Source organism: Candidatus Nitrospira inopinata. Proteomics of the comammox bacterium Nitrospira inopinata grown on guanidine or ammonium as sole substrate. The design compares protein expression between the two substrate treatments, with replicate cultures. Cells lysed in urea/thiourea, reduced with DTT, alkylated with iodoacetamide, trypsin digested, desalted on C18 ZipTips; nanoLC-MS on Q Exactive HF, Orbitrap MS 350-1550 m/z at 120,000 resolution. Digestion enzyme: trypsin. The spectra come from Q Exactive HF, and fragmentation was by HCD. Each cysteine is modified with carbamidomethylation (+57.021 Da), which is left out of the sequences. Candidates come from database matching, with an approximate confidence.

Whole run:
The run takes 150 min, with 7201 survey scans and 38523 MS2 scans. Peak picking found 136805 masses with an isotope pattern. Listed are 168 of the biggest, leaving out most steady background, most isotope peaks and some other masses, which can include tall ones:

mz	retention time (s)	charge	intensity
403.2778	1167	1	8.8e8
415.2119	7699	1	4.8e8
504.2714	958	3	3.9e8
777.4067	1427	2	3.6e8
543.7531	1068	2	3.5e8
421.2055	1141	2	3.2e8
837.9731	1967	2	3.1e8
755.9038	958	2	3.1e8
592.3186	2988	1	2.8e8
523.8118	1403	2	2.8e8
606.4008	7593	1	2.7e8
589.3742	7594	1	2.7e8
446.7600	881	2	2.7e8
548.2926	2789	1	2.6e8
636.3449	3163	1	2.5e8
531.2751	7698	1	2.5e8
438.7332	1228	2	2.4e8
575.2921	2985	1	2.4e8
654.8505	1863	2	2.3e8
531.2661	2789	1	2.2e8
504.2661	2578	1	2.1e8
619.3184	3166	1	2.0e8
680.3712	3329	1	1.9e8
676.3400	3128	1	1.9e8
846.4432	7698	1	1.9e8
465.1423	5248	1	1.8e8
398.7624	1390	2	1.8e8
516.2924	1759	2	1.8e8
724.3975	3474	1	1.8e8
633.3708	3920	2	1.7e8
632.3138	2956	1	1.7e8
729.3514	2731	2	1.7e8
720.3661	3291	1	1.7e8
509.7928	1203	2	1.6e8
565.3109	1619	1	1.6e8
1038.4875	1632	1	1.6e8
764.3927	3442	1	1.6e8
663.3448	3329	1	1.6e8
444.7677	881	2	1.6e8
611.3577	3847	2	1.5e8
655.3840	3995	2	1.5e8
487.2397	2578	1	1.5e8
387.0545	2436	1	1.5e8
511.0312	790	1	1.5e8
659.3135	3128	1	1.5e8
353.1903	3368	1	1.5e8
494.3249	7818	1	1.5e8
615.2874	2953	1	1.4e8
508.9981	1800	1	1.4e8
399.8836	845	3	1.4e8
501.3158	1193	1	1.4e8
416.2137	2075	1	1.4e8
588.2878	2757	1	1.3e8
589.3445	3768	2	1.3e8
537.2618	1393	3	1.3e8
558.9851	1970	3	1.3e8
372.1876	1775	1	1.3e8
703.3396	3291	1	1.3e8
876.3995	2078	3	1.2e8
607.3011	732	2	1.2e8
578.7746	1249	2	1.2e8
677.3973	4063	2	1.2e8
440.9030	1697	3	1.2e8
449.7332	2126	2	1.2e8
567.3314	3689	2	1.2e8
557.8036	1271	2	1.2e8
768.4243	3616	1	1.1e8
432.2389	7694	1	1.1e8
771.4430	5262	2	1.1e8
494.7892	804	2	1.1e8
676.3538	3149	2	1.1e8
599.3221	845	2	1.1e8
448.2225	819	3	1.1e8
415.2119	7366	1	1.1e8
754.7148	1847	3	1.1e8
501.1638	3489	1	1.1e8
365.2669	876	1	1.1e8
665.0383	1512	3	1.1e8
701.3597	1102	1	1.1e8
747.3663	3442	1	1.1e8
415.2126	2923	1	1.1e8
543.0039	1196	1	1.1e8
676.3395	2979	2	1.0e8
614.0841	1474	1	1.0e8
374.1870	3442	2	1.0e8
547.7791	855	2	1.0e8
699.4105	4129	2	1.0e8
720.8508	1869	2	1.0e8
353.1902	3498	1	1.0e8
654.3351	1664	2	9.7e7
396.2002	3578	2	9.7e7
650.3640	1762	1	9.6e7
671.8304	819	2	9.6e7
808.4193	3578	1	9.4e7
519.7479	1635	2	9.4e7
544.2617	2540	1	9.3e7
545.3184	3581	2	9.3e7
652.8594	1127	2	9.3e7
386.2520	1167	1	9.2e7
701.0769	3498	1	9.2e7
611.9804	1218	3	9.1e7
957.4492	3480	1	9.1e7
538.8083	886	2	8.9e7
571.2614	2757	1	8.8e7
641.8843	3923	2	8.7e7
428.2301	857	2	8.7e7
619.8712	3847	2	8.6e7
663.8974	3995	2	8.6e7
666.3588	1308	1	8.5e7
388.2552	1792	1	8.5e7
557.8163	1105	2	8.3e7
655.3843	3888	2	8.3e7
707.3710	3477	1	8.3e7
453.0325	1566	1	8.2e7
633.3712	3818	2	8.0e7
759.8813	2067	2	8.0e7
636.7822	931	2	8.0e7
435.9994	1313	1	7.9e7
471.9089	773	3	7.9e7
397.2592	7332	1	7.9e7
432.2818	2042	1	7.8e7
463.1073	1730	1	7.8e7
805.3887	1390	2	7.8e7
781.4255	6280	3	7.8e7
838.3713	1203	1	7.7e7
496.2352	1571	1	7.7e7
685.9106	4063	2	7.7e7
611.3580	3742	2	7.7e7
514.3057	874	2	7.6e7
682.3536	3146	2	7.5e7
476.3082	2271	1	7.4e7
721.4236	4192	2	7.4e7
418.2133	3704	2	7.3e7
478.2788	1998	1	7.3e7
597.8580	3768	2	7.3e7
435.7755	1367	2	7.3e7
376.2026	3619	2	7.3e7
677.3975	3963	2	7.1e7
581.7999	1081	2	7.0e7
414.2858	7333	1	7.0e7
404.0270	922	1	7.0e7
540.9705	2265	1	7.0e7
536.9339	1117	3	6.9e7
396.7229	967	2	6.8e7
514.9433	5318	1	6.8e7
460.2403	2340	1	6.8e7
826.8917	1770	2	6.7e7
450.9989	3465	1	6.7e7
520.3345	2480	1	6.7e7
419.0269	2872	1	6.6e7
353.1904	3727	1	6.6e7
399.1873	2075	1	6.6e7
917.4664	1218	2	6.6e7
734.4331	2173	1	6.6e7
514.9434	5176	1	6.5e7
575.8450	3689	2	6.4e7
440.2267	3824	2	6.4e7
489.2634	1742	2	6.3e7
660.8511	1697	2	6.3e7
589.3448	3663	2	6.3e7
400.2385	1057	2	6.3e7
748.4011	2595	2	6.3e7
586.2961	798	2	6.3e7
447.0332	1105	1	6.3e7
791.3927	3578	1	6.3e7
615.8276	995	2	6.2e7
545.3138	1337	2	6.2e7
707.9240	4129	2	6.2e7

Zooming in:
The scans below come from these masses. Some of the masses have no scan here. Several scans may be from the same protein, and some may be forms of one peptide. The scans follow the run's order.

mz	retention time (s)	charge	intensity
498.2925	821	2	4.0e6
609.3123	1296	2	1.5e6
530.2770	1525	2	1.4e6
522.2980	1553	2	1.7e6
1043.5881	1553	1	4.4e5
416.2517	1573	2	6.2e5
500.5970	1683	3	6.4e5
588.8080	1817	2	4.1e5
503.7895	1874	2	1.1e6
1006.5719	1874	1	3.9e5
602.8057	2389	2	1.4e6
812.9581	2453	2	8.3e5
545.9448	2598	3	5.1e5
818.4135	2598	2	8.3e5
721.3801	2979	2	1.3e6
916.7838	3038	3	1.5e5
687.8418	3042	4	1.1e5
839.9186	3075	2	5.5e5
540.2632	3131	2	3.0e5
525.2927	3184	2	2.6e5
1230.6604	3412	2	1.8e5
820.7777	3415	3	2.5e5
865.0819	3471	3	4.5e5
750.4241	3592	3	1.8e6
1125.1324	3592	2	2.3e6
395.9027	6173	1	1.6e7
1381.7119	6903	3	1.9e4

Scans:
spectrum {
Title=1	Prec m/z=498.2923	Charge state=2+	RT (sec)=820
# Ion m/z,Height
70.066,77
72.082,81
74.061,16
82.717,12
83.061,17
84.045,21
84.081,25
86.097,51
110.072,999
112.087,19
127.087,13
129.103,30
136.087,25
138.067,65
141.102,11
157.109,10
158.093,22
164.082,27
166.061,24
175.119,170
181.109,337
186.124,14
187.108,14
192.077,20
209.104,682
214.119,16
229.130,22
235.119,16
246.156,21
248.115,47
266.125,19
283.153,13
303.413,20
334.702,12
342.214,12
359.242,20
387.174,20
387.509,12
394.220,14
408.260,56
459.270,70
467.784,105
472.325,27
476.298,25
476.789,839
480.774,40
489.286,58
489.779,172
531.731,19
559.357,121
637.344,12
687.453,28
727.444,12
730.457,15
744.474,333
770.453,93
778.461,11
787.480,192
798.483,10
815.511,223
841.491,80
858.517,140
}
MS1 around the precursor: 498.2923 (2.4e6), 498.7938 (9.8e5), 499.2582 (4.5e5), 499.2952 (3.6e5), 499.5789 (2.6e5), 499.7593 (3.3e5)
Match: HAGK[Carbamyl]SLLAR (90%)
From: sulfate adenylyltransferase (cysNC, A0A0S4KP79, Candidatus Nitrospira)
Annotation: imm. L/I (86.10), imm. H (110.07), imm. R-NH3 (112.09), y1-H2O (157.11), y1-NH3 (158.09), y1 (175.12), a2 (181.11), b2 (209.10), y2-NH3 (229.13), y2 (246.16), b3-H2O (248.12), b3 (266.13), y3-NH3 (342.21), y3 (359.24), y4 (472.33), precursor-H2O++ (489.29), precursor-NH3++ (489.78), y5 (559.36), b6 (637.34), y6 (730.46), y7-NH3 (770.45), y7 (787.48), y8-NH3 (841.49), y8 (858.52)

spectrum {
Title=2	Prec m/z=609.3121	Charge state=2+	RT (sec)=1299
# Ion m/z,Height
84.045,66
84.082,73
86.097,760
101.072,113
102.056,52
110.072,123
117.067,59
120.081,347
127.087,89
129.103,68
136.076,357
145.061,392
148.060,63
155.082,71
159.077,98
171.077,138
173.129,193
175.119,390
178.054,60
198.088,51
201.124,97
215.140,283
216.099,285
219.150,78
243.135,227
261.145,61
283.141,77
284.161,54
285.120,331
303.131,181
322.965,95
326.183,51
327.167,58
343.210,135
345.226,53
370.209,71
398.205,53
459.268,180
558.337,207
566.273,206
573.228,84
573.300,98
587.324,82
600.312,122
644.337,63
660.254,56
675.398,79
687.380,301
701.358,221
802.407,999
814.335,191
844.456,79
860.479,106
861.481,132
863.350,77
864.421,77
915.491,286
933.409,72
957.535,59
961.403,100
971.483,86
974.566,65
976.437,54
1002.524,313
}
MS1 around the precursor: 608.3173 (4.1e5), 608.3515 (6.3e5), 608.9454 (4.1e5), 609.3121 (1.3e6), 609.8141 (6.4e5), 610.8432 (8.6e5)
Match: SGASIDEVNAVR (99%)
From: Putative Hydroxypyruvate reductase (ttuD, A0A0S4KUY3, Candidatus Nitrospira)
Annotation: imm. E-H2O (84.05), imm. L/I (86.10), imm. E (102.06), a2 (117.07), b2 (145.06), internal AS (159.08), internal SI-CO (173.13), y1 (175.12), b3-H2O (198.09), internal SI (201.12), b3 (216.10), b4-H2O (285.12), b4 (303.13), y3 (345.23), b5-H2O (398.21), y4 (459.27), y5 (558.34), precursor-H2O++ (600.31), y6 (687.38), y7 (802.41), y8 (915.49), y9 (1002.52)
Another precursor seems to contribute: RDEGDSPGFYGATEPAR [z=3] - y3 (343.21), b5 (573.23), y5 (573.30), y6 (644.34), y7 (701.36), b8 (814.34), y8 (864.42), b9 (961.40)

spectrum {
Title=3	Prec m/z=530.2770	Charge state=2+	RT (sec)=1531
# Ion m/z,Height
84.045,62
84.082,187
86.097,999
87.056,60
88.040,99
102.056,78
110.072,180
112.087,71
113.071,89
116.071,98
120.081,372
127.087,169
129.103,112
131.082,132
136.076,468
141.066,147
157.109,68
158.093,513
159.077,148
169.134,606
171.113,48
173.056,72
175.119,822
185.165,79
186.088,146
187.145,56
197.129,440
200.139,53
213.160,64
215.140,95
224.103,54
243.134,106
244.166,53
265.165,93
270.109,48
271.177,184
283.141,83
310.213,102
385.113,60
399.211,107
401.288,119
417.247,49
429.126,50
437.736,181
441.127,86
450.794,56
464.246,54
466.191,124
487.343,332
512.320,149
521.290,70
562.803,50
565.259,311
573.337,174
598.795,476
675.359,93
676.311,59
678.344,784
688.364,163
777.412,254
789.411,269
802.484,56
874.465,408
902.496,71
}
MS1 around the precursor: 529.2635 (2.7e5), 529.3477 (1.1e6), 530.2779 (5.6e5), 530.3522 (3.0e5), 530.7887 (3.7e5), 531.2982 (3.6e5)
Match: NAPVIVCMR (99%)
From: Lipoprotein (NITINOP_2911, A0A0S4KZL2, Candidatus Nitrospira)
Annotation: imm. L/I (86.10), a1 (87.06), imm. R-NH3 (112.09), y1-H2O (157.11), a2 (158.09), y1 (175.12), b2 (186.09), b3 (283.14), internal PVI (310.21), y7++ (437.74), y3 (466.19), y4 (565.26), y5 (678.34), y6 (777.41), y7 (874.47)

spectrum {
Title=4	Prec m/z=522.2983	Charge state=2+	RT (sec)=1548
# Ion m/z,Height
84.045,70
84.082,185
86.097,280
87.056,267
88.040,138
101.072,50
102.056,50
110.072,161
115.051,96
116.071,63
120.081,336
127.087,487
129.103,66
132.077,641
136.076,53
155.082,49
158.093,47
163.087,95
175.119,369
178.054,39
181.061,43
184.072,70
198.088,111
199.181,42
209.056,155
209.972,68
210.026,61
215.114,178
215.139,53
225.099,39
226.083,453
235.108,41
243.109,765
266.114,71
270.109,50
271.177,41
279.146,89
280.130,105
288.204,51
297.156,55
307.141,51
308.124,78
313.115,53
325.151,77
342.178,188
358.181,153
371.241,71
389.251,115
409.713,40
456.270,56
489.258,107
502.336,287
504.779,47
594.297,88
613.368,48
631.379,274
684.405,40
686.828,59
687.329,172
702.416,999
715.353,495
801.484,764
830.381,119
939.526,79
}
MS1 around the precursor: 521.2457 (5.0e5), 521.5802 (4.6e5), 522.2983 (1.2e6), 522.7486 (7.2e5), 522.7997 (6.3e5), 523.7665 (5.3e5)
Match: NQVAELTLR (99%)
From: sulfate adenylyltransferase (cysNC, A0A0S4KP79, Candidatus Nitrospira)
Annotation: imm. E-H2O (84.05), imm. L/I (86.10), a1 (87.06), imm. Q (101.07), imm. E (102.06), y1-NH3 (158.09), y1 (175.12), a2 (215.11), internal LT (215.14), b2-H2O (225.10), b2-NH3 (226.08), b2 (243.11), y2-NH3 (271.18), y2 (288.20), b3-NH3 (325.15), b3 (342.18), y3-H2O (371.24), y3 (389.25), y8-H2O++ (456.27), y4 (502.34), y5-H2O (613.37), y5 (631.38), y6-H2O (684.41), y6 (702.42), y7 (801.48)

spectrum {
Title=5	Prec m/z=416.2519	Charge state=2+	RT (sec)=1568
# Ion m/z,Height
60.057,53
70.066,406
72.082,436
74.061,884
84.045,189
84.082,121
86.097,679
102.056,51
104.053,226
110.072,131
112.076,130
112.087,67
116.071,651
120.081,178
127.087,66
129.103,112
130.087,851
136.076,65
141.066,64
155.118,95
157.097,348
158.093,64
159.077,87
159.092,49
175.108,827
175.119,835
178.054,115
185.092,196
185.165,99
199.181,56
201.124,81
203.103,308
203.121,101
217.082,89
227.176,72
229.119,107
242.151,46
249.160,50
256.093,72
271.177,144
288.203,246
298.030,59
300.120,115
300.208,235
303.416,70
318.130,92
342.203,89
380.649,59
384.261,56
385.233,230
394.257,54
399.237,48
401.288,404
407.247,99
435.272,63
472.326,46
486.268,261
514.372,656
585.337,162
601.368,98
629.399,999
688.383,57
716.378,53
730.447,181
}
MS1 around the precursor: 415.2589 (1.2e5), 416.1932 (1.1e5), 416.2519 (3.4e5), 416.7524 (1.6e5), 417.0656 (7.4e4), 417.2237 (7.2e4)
Match: TTDLLLR (99%)
From: Putative Hydroxypyruvate reductase (ttuD, A0A0S4KUY3, Candidatus Nitrospira)
Annotation: a1 (74.06), imm. L/I (86.10), imm. R-NH3 (112.09), y1-NH3 (158.09), a2 (175.11), y1 (175.12), b2-H2O (185.09), internal LL-CO (199.18), internal DL-CO (201.12), b2 (203.10), internal TD (217.08), internal LL (227.18), internal DL (229.12), y2-NH3 (271.18), y2 (288.20), b3-H2O (300.12), b3 (318.13), internal DLL (342.20), y3-NH3 (384.26), y3 (401.29), precursor-H2O++ (407.25), y4 (514.37), y5 (629.40), y6 (730.45)

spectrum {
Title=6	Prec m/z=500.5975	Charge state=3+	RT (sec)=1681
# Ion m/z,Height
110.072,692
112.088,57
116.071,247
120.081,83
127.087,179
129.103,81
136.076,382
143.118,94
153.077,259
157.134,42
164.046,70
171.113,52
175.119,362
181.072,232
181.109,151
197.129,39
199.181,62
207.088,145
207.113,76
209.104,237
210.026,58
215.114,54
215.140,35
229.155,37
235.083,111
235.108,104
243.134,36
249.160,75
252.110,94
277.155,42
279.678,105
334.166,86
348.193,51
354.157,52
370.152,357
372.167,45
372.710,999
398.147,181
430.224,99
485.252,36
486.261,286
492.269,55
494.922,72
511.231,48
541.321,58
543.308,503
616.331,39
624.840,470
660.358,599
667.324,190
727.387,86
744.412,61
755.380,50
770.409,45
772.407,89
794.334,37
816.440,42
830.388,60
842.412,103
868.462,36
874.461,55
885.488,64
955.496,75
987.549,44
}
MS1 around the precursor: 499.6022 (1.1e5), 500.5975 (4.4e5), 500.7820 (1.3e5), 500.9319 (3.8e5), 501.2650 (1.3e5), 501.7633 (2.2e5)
Match: [Carbamyl]-HAYLLDGENLRR (85%)
From: sulfate adenylyltransferase (cysNC, A0A0S4KP79, Candidatus Nitrospira)
Annotation: imm. H (110.07), imm. R-NH3 (112.09), imm. Y (136.08), a1 (153.08), y1 (175.12), b1 (181.07), internal AY-CO (207.11), internal AY (235.11), internal YL-CO (249.16), b2 (252.11), internal YL (277.16), y4++ (279.68), internal AYL (348.19), y6++ (372.71), y7++ (430.22), precursor-NH3+++ (494.92), y4-NH3 (541.32), y9++ (543.31), y10-NH3++ (616.33), y10++ (624.84), y11++ (660.36), y6-NH3 (727.39), y6 (744.41), y7-NH3 (842.41), y8-NH3 (955.50)

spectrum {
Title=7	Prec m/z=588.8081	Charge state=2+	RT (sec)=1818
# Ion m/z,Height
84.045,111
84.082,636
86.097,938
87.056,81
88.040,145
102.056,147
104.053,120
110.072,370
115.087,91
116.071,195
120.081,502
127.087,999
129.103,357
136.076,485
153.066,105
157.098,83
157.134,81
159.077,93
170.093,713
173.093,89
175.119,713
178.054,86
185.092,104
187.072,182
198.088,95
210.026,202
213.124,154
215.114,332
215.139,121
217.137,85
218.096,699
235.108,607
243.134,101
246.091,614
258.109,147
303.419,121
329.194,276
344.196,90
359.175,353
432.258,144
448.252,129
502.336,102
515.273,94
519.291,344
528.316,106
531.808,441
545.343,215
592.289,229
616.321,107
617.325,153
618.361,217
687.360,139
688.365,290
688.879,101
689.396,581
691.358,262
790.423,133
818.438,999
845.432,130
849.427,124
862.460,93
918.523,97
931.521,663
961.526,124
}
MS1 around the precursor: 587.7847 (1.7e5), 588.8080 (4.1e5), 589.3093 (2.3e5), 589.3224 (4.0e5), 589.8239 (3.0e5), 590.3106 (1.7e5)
Match: NMIEAVATTAR (99%)
From: Putative Hydroxypyruvate reductase (ttuD, A0A0S4KUY3, Candidatus Nitrospira)
Annotation: imm. E-H2O (84.05), imm. L/I (86.10), a1 (87.06), imm. E (102.06), imm. M (104.05), y1 (175.12), a2 (218.10), b2 (246.09), y3-H2O (329.19), b3 (359.18), y4 (448.25), y5 (519.29), y6 (618.36), y7 (689.40), y8 (818.44), y9 (931.52)

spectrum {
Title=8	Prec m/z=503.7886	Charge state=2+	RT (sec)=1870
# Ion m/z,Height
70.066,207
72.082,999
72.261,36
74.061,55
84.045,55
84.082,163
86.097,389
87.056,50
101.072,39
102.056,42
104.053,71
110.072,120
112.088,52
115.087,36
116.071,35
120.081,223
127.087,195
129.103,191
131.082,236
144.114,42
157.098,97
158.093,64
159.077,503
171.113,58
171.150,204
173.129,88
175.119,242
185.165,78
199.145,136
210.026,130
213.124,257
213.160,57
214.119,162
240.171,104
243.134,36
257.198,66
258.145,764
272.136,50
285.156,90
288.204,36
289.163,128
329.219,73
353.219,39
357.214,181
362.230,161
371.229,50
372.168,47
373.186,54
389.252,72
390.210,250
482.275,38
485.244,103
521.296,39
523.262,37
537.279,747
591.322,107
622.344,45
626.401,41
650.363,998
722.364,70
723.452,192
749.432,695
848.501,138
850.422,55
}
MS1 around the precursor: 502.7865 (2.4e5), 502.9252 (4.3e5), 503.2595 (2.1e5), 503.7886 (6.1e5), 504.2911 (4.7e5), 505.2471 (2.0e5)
Match: SAVVLFTGGR (99%)
From: sulfate adenylyltransferase (cysNC, A0A0S4KP79, Candidatus Nitrospira)
Annotation: imm. V (72.08), imm. T (74.06), imm. L/I (86.10), imm. R-NH3 (112.09), imm. F (120.08), a2 (131.08), y1-NH3 (158.09), b2 (159.08), internal AV (171.11), internal VV-CO (171.15), y1 (175.12), internal VL-CO (185.17), internal VV (199.15), internal VL (213.16), b3 (258.15), y3-NH3 (272.14), y3 (289.16), a4 (329.22), b4 (357.21), y4-NH3 (373.19), y4 (390.21), y5 (537.28), y6 (650.36), y7 (749.43), y8 (848.50)

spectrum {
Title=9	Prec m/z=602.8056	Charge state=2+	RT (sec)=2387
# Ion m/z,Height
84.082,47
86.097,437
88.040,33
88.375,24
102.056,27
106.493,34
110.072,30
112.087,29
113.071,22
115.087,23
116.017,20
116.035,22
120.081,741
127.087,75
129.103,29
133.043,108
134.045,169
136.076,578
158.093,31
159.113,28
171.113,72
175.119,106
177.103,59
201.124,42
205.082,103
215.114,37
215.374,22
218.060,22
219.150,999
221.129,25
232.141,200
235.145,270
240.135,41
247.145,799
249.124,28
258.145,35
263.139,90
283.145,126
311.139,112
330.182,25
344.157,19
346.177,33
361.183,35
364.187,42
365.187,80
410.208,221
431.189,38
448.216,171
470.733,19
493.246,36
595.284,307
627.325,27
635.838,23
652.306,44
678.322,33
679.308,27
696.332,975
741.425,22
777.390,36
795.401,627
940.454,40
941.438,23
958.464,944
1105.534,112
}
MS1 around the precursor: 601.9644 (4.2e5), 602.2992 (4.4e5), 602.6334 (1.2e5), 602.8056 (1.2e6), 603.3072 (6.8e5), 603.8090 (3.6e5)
Match: VFYVTFSEGR (99%)
From: Lipoprotein (NITINOP_2911, A0A0S4KZL2, Candidatus Nitrospira)
Annotation: imm. E (102.06), imm. R-NH3 (112.09), imm. F (120.08), imm. Y (136.08), y1-NH3 (158.09), y1 (175.12), internal VT (201.12), y2-NH3 (215.11), a2 (219.15), internal TF-CO (221.13), y2 (232.14), internal YV-CO (235.15), b2 (247.15), internal TF (249.12), internal YV (263.14), internal FY-CO (283.15), internal FY (311.14), y3-NH3 (344.16), internal YVT-H2O (346.18), y3 (361.18), internal YVT (364.19), b3 (410.21), y4-NH3 (431.19), y4 (448.22), y8-H2O++ (470.73), y5 (595.28), y6-H2O (678.32), y6-NH3 (679.31), y6 (696.33), y7-H2O (777.39), y7 (795.40), y8-H2O (940.45), y8-NH3 (941.44), y8 (958.46), y9 (1105.53)

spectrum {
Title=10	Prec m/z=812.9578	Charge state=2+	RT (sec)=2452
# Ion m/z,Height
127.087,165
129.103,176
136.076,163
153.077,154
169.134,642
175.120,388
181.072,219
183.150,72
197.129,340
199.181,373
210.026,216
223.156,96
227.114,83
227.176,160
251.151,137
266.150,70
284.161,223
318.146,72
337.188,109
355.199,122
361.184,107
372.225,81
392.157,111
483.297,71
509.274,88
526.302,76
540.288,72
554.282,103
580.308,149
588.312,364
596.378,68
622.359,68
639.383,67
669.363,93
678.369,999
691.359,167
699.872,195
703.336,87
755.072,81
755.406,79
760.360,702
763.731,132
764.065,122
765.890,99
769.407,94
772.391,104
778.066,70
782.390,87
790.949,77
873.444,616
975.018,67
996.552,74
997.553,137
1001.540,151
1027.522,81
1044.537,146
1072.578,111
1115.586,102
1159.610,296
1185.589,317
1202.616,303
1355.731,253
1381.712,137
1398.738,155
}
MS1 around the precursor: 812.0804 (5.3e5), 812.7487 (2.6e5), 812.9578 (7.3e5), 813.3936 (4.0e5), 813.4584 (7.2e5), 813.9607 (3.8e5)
Match: IIPVSAK[Carbamyl]LGDNIADR (80%)
From: sulfate adenylyltransferase (cysNC, A0A0S4KP79, Candidatus Nitrospira), if the peptide is right
Annotation: y1 (175.12), a2 (199.18), b2 (227.18), internal PVS-H2O (266.15), internal PVS (284.16), internal PVSA (355.20), y3 (361.18), internal PVSAK[Carbamyl] (526.30), y5 (588.31), internal PVSAK[Carbamyl]L (639.38), y13-NH3++ (691.36), y13++ (699.87), y6 (703.34), y7 (760.36), y8 (873.44), y9-NH3 (1027.52), y9 (1044.54), y10 (1115.59), y11-NH3 (1185.59), y11 (1202.62), y13-NH3 (1381.71), y13 (1398.74)

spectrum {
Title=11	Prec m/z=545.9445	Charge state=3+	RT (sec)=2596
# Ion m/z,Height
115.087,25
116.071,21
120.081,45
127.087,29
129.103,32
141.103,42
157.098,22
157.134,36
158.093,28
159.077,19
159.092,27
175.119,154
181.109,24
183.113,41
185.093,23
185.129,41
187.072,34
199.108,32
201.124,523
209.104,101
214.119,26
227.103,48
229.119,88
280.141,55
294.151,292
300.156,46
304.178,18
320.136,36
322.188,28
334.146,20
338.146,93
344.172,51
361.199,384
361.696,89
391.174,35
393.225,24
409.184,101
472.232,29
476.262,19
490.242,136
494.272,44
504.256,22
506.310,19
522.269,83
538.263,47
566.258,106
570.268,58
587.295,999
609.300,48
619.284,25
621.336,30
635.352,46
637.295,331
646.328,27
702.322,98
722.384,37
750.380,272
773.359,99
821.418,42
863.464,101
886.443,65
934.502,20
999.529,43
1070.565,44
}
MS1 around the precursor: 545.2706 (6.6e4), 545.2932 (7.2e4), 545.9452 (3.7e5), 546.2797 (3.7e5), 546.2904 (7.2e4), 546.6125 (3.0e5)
Match: DLEAHAILADPEWR (99%)
From: Lipoprotein (NITINOP_2911, A0A0S4KZL2, Candidatus Nitrospira)
Annotation: internal AI-CO (157.13), y1-NH3 (158.09), internal AD-CO (159.08), imm. W (159.09), y1 (175.12), internal AH-CO (181.11), internal AI (185.13), internal AD (187.07), internal PE-CO (199.11), a2 (201.12), internal AH (209.10), internal PE (227.10), b2 (229.12), internal AHA (280.14), y4++ (294.15), internal LAD (300.16), internal EAH-H2O (320.14), internal HAI (322.19), internal EAH (338.15), y2-NH3 (344.17), y2 (361.20), internal AHAI (393.23), internal EAHA (409.18), y3-H2O (472.23), y3 (490.24), a5 (538.26), b5 (566.26), y4-NH3 (570.27), y4 (587.30), a6 (609.30), b6-H2O (619.28), b6 (637.30), y5 (702.32), a7 (722.38), b7 (750.38), y6 (773.36), b8 (863.46), y7 (886.44), b9 (934.50), y8 (999.53), y9 (1070.57)

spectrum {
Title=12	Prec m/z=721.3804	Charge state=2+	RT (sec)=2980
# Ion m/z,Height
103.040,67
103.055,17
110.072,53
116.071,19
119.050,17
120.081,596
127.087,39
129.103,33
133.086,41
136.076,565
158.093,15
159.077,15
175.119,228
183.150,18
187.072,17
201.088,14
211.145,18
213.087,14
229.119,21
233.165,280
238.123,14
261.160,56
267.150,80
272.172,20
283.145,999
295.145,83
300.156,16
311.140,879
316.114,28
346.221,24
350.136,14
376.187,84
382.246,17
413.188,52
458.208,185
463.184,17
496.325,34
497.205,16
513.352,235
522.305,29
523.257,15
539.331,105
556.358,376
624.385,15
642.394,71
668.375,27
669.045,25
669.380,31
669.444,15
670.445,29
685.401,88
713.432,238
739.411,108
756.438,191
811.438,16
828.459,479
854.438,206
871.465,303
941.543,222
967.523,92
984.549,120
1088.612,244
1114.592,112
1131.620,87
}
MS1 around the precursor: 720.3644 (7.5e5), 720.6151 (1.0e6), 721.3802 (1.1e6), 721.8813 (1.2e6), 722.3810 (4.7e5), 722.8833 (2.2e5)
Match: YFFIDAEPIK[Carbamyl]R (90%)
From: Lipoprotein (NITINOP_2911, A0A0S4KZL2, Candidatus Nitrospira)
Annotation: imm. F (120.08), imm. Y (136.08), y1-NH3 (158.09), internal DA-CO (159.08), y1 (175.12), internal PI-CO (183.15), internal DA (187.07), internal AE (201.09), internal PI (211.15), internal ID (229.12), internal FI-CO (233.17), internal FI (261.16), internal FF-CO (267.15), a2 (283.15), internal FF (295.15), internal IDA (300.16), b2 (311.14), internal DAE (316.11), y2 (346.22), internal FID (376.19), internal PIK[Carbamyl] (382.25), b3 (458.21), internal FFID (523.26), y4-NH3 (539.33), y4 (556.36), y5-NH3 (668.38), y5 (685.40), y6-NH3 (739.41), y6 (756.44), y7-NH3 (854.44), y7 (871.47), y8-NH3 (967.52), y8 (984.55), y9-NH3 (1114.59), y9 (1131.62)

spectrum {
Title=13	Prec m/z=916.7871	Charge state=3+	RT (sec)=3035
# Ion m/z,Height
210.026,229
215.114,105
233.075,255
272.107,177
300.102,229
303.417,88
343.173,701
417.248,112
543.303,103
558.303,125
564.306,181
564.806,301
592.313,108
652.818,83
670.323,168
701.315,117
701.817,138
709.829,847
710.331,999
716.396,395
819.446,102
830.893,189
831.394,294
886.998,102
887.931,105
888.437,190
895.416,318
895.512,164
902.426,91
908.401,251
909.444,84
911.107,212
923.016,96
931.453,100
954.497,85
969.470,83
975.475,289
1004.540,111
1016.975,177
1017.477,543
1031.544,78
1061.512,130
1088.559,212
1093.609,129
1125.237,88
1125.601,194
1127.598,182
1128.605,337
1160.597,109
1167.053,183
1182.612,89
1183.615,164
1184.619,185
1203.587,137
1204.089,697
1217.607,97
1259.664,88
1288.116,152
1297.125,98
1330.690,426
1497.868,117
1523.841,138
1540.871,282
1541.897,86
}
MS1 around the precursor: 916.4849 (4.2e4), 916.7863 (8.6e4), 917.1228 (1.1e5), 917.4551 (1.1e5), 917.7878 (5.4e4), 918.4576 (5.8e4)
Match: RADVRETTGWMDLELSGDVAEIER (90%)
From: NIL domain-containing protein (NITINOP_3045, A0A0S4KU97, Candidatus Nitrospira)
Annotation: b3 (343.17), y3 (417.25), b12-NH3++ (701.32), b12-NH3++ iso1 (701.82), b12++ (709.83), b12++ iso1 (710.33), y6 (716.40), b14++ (830.89), b14++ iso1 (831.39), y8 (888.44), precursor-NH3+++ (911.11), b9-NH3 (969.47), y9 (975.48), b18++ (1016.98), y10 (1088.56), y21++ (1203.59), y11 (1217.61), y23-NH3++ (1288.12), y12 (1330.69)

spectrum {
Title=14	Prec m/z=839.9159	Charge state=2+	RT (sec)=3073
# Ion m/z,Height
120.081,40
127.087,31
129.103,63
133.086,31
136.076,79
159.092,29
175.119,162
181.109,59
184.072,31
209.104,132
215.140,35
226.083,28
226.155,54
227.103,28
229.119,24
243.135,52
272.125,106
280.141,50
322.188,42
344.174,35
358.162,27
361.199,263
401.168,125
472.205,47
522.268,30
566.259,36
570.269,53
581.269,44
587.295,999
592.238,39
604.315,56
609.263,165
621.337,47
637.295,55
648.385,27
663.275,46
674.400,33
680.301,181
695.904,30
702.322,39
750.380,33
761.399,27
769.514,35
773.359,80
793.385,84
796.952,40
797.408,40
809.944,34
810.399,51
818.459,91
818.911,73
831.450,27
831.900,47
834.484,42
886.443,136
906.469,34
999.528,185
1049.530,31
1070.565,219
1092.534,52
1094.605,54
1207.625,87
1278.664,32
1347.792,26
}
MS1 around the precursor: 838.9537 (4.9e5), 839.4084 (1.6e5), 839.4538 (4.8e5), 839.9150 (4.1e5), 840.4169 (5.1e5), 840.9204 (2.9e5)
Against scan 11, the neutral mass is about 43.01 Da heavier. The peaks in common include that scan's y1, y2, y4, y5, y6, y7, y8 and y9. Moved by the same mass: scan 11's b2 to 272.13, b5 to 609.26, b6 to 680.30, b7 to 793.39, b8 to 906.47.
Match: [Carbamyl]-DLEAHAILADPEWR (85%)
From: Lipoprotein (NITINOP_2911, A0A0S4KZL2, Candidatus Nitrospira)
Annotation: imm. W (159.09), y1 (175.12), internal AH-CO (181.11), internal AH (209.10), internal LE-CO (215.14), internal PE (227.10), internal LE (243.14), b2 (272.13), internal AHA (280.14), internal HAI (322.19), y2-NH3 (344.17), y2 (361.20), b3 (401.17), b4 (472.21), y4-NH3 (570.27), a5 (581.27), y4 (587.30), y10++ (604.32), b5 (609.26), b6 (680.30), y5 (702.32), y6 (773.36), b7 (793.39), y7 (886.44), b8 (906.47), y8 (999.53), y9 (1070.57), b10 (1092.53), y10 (1207.63), y11 (1278.66)

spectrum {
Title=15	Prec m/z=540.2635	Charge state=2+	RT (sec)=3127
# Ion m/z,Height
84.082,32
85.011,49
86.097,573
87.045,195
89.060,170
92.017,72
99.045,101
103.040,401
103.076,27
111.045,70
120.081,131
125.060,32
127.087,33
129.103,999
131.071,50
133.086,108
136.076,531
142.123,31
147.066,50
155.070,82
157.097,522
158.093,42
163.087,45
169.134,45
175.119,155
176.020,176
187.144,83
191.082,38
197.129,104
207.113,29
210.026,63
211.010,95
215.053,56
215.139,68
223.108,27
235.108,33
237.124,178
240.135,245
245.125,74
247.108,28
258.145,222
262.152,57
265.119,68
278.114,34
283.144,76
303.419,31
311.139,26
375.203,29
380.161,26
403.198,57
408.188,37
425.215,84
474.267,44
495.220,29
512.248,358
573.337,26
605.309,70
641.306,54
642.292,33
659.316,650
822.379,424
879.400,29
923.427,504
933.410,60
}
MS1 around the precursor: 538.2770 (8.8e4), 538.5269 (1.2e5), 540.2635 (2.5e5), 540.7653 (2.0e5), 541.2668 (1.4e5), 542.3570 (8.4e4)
Match: [Carbamyl]-ITYFSYSR (90%)
From: Lipoprotein (NITINOP_2911, A0A0S4KZL2, Candidatus Nitrospira)
Annotation: imm. L/I (86.10), imm. F (120.08), a1 (129.10), imm. Y (136.08), b1 (157.10), y1-NH3 (158.09), y1 (175.12), internal FS-CO (207.11), internal FS (235.11), internal TY-CO (237.12), b2-H2O (240.14), y2-NH3 (245.13), internal TY-H2O (247.11), b2 (258.15), y2 (262.15), internal TY (265.12), internal YF-CO (283.14), internal YF (311.14), b3-H2O (403.20), y3-NH3 (408.19), y3 (425.22), y4-NH3 (495.22), y4 (512.25), y5-H2O (641.31), y5-NH3 (642.29), y5 (659.32), y6 (822.38), y7 (923.43)

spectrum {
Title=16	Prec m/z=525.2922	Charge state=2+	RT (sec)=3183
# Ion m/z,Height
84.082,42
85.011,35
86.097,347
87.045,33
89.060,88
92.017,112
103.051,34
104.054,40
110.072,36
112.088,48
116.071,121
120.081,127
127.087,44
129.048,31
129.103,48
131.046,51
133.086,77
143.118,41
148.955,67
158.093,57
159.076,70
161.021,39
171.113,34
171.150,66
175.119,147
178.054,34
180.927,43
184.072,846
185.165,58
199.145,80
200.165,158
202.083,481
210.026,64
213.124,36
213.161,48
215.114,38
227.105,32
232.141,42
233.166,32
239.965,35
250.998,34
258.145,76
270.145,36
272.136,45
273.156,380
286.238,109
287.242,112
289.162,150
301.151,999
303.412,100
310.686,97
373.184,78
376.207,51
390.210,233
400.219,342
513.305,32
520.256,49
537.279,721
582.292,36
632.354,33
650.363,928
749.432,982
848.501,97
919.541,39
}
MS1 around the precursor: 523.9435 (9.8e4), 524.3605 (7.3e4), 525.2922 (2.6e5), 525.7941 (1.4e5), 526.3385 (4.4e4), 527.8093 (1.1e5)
Compared with scan 8, this peptide measures about 43.01 Da heavier. Shared peaks include scan 8's y1, y3, y4, y5, y6, y7 and y8. Shifted by that mass: scan 8's b2 to 202.08, b3 to 301.15, b4 to 400.22.
Match: [Carbamyl]-SAVVLFTGGR (90%)
From: sulfate adenylyltransferase (cysNC, A0A0S4KP79, Candidatus Nitrospira)
Annotation: imm. L/I (86.10), a1 (103.05), imm. R-NH3 (112.09), imm. F (120.08), b1 (131.05), internal AV-CO (143.12), y1-NH3 (158.09), internal TG (159.08), internal AV (171.11), internal VV-CO (171.15), y1 (175.12), b2-H2O (184.07), internal VL-CO (185.17), internal VV (199.15), b2 (202.08), internal VL (213.16), y2-NH3 (215.11), y2 (232.14), y3-NH3 (272.14), a3 (273.16), y3 (289.16), b3 (301.15), y4-NH3 (373.18), y4 (390.21), b4 (400.22), b5 (513.31), y5-NH3 (520.26), y5 (537.28), y6-H2O (632.35), y6 (650.36), y7 (749.43), y8 (848.50), y9 (919.54)

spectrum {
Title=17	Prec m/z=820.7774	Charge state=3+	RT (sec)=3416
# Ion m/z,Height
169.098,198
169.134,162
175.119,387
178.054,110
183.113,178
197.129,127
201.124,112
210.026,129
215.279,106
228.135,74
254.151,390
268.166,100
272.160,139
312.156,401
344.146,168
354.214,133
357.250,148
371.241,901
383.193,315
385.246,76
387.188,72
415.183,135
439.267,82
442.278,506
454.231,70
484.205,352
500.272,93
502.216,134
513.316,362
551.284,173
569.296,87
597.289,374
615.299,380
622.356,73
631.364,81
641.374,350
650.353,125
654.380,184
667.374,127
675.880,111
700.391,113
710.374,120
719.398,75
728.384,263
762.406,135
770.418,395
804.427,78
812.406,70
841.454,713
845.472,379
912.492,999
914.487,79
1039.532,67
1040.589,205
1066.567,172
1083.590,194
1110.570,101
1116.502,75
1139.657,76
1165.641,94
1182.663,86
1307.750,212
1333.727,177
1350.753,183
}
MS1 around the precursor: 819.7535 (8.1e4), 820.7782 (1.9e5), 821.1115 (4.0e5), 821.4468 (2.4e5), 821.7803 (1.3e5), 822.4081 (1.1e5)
Match: LSAIDDIPVDAPAVK[Carbamyl]AAEQAAPVR (90%)
From: Lipoprotein (NITINOP_2911, A0A0S4KZL2, Candidatus Nitrospira)
Annotation: internal AP (169.10), internal PV-CO (169.13), y1 (175.12), b2-H2O (183.11), internal PV (197.13), b2 (201.12), b3-H2O (254.15), internal PAV (268.17), b3 (272.16), internal PVD (312.16), internal IDD (344.15), y3-NH3 (354.21), a4 (357.25), y3 (371.24), internal PVDA (383.19), b4 (385.25), internal SAID (387.19), internal AIDD (415.18), internal PAVK[Carbamyl] (439.27), y4 (442.28), b5 (500.27), y5 (513.32), internal PVDAPA (551.28), b6-H2O (597.29), b6 (615.30), y6 (641.37), y13++ (675.88), a7 (700.39), b7-H2O (710.37), b7 (728.38), y7 (770.42), y8 (841.45), y9 (912.49), b10 (1039.53), y10-NH3 (1066.57), y10 (1083.59), b11 (1110.57), y11-NH3 (1165.64), y11 (1182.66), y13-NH3 (1333.73), y13 (1350.75)

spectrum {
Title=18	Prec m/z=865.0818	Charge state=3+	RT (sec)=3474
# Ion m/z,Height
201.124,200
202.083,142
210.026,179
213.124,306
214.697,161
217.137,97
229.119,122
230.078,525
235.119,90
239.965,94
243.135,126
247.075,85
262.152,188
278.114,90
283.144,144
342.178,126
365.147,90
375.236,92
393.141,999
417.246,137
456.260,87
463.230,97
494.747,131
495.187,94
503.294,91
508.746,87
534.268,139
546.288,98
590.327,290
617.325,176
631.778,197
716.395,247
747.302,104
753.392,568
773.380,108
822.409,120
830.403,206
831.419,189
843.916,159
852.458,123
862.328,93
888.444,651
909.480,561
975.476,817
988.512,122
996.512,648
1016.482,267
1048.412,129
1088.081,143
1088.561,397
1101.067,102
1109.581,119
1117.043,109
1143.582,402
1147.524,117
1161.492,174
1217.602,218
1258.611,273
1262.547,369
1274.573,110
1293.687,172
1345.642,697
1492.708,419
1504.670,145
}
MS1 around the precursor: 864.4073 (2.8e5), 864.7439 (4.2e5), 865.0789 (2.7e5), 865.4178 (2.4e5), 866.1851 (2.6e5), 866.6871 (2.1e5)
Match: ADVRETTGWMDLELSGDVAEIER at M+1 (99%)
From: NIL domain-containing protein (NITINOP_3045, A0A0S4KU97, Candidatus Nitrospira)
Annotation: y3 (417.25), b9++ (508.75), y4 (546.29), y5 (617.33), b11++ (631.78), y6 (716.40), b7 (773.38), b8 (830.40), y7 (831.42), y8 (888.44), y9 (975.48), b9 (1016.48), y10 (1088.56), b10 (1147.52), y11 (1217.60), b11 (1262.55), b13 (1504.67)

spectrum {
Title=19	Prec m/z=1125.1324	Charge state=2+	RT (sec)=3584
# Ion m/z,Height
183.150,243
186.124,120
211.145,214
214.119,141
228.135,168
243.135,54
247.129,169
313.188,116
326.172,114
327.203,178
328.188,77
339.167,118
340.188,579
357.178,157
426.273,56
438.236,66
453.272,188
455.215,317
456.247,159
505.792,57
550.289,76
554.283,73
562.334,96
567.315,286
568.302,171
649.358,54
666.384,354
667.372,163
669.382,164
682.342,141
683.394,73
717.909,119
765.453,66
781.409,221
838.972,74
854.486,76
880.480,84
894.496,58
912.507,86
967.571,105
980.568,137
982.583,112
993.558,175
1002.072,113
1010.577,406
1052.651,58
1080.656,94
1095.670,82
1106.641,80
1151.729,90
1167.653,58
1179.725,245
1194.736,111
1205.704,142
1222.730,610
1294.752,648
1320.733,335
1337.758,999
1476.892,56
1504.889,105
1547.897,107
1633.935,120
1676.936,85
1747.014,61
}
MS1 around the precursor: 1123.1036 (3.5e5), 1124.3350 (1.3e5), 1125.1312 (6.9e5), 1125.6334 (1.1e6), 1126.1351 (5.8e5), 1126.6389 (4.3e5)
Match: [Carbamyl]-AVAGLRDKGVIVDPIELNVVE (65%); AVAGLRDK[Carbamyl]GVIVDPIELNVVE (15%)
From: NIL domain-containing protein (NITINOP_3045, A0A0S4KU97, Candidatus Nitrospira), if the peptide is right
Annotation, taking the likeliest candidate: internal PI-CO (183.15), a2 (186.12), internal PI (211.15), b2 (214.12), internal LN (228.14), internal IE (243.14), y2 (247.13), internal NVV (313.19), internal DPI (326.17), internal LNV (327.20), y3-H2O (328.19), internal ELN-H2O (339.17), internal PIE (340.19), internal ELN (357.18), internal LNVV (426.27), internal PIEL (453.27), internal DPIE (455.22), internal ELNV (456.25), b10++ (505.79), b11++ (562.33), internal PIELN (567.32), internal PIELNV (666.38), b13++ (669.38), b14++ (717.91), b15-H2O++ (765.45), b16++ (838.97), b8 (854.49), y8 (912.51), a10 (982.58), b10-NH3 (993.56), b19++ (1002.07), b10 (1010.58), b11-NH3 (1106.64), a12 (1194.74), b12-NH3 (1205.70), b12 (1222.73), b13-NH3 (1320.73), b13 (1337.76), b15 (1547.90), b16 (1676.94)

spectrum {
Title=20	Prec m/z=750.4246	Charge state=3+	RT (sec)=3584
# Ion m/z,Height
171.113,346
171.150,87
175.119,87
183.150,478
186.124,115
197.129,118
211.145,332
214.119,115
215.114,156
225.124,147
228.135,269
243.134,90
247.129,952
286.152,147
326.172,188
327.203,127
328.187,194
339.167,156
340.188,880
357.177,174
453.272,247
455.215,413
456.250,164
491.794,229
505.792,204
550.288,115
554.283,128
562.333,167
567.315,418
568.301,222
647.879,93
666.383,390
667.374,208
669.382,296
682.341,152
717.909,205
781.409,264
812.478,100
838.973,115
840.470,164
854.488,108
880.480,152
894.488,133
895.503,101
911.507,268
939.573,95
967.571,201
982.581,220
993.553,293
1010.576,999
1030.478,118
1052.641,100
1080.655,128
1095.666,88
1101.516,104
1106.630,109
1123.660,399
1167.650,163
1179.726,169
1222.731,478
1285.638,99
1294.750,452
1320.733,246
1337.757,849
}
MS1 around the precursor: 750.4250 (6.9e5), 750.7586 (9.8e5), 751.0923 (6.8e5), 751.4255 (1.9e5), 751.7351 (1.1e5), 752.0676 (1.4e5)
Match: AVAGLRDK[Carbamyl]GVIVDPIELNVVE (60%); [Carbamyl]-AVAGLRDKGVIVDPIELNVVE (25%)
From: NIL domain-containing protein (NITINOP_3045, A0A0S4KU97, Candidatus Nitrospira)
Annotation, taking the likeliest candidate: b2 (171.11), internal PI-CO (183.15), internal NV-CO (186.12), internal PI (211.15), internal NV (214.12), internal IE-H2O (225.12), internal LN (228.14), internal IE (243.13), y2 (247.13), internal DPI (326.17), internal LNV (327.20), y3-H2O (328.19), internal ELN-H2O (339.17), internal PIE (340.19), internal ELN (357.18), internal PIEL (453.27), internal DPIE (455.22), internal ELNV (456.25), b10++ (505.79), b11++ (562.33), internal PIELN (567.32), internal PIELNV (666.38), b13++ (669.38), b14++ (717.91), b16++ (838.97), b8 (854.49), b9-NH3 (894.49), b9 (911.51), a10 (982.58), b10-NH3 (993.55), b10 (1010.58), a11 (1095.67), b11-NH3 (1106.63), b11 (1123.66), b12 (1222.73), b13-NH3 (1320.73), b13 (1337.76)

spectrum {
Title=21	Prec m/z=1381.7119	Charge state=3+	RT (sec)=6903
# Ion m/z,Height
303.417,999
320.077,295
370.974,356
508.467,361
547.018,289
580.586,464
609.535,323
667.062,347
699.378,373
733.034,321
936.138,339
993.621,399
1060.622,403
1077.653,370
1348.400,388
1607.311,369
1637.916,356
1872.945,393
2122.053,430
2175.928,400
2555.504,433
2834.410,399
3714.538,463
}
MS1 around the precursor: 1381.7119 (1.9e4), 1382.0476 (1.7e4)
Match: unidentified

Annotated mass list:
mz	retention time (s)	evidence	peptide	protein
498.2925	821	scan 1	HAGK[Carbamyl]SLLAR	cysNC
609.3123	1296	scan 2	SGASIDEVNAVR	ttuD
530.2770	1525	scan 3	NAPVIVCMR	Lipoprotein (A0A0S4KZL2)
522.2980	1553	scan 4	NQVAELTLR	cysNC
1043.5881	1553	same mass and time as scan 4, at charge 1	NQVAELTLR	cysNC
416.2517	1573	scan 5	TTDLLLR	ttuD
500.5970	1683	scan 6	[Carbamyl]-HAYLLDGENLRR	cysNC
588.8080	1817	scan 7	NMIEAVATTAR	ttuD
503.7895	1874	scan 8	SAVVLFTGGR	cysNC
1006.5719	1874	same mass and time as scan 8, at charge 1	SAVVLFTGGR	cysNC
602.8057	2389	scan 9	VFYVTFSEGR	Lipoprotein (A0A0S4KZL2)
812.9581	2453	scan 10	IIPVSAK[Carbamyl]LGDNIADR (uncertain)	cysNC, if the peptide is right
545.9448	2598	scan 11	DLEAHAILADPEWR	Lipoprotein (A0A0S4KZL2)
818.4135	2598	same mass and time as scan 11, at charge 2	DLEAHAILADPEWR	Lipoprotein (A0A0S4KZL2)
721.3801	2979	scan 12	YFFIDAEPIK[Carbamyl]R	Lipoprotein (A0A0S4KZL2)
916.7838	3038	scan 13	RADVRETTGWMDLELSGDVAEIER	NIL domain-containing protein (A0A0S4KU97)
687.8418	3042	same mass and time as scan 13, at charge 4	RADVRETTGWMDLELSGDVAEIER	NIL domain-containing protein (A0A0S4KU97)
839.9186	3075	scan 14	[Carbamyl]-DLEAHAILADPEWR	Lipoprotein (A0A0S4KZL2)
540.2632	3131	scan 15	[Carbamyl]-ITYFSYSR	Lipoprotein (A0A0S4KZL2)
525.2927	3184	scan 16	[Carbamyl]-SAVVLFTGGR	cysNC
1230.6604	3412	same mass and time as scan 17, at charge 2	LSAIDDIPVDAPAVK[Carbamyl]AAEQAAPVR	Lipoprotein (A0A0S4KZL2)
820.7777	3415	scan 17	LSAIDDIPVDAPAVK[Carbamyl]AAEQAAPVR	Lipoprotein (A0A0S4KZL2)
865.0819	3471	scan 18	ADVRETTGWMDLELSGDVAEIER at M+1	NIL domain-containing protein (A0A0S4KU97)
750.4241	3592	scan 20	AVAGLRDK[Carbamyl]GVIVDPIELNVVE (site uncertain)	NIL domain-containing protein (A0A0S4KU97)
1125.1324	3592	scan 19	[Carbamyl]-AVAGLRDKGVIVDPIELNVVE (uncertain)	NIL domain-containing protein (A0A0S4KU97), if the peptide is right
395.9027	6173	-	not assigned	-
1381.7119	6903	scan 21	not assigned	-

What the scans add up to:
- Scans 1, 4, 6, 8 and 16: 4 peptides of sulfate adenylyltransferase (cysNC, A0A0S4KP79, Candidatus Nitrospira). These scans cover residues 380-388, 461-479 and 491-502 of its 621 residues. Scan 10 may belong here too.
- Scans 2, 5 and 7: 3 peptides of Putative Hydroxypyruvate reductase (ttuD, A0A0S4KUY3, Candidatus Nitrospira). These scans cover residues 162-180 and 283-293 of its 447 residues.
- Scans 3, 9, 11, 12, 14, 15 and 17: 6 peptides of Lipoprotein (NITINOP_2911, A0A0S4KZL2, Candidatus Nitrospira). These scans cover residues 75-98, 105-115, 141-157, 199-212 and 225-234 of its 264 residues.
- Scans 13, 18 and 20: 3 peptides of NIL domain-containing protein (NITINOP_3045, A0A0S4KU97, Candidatus Nitrospira). These scans cover residues 35-79 of its 79 residues. Scan 19 may belong here too.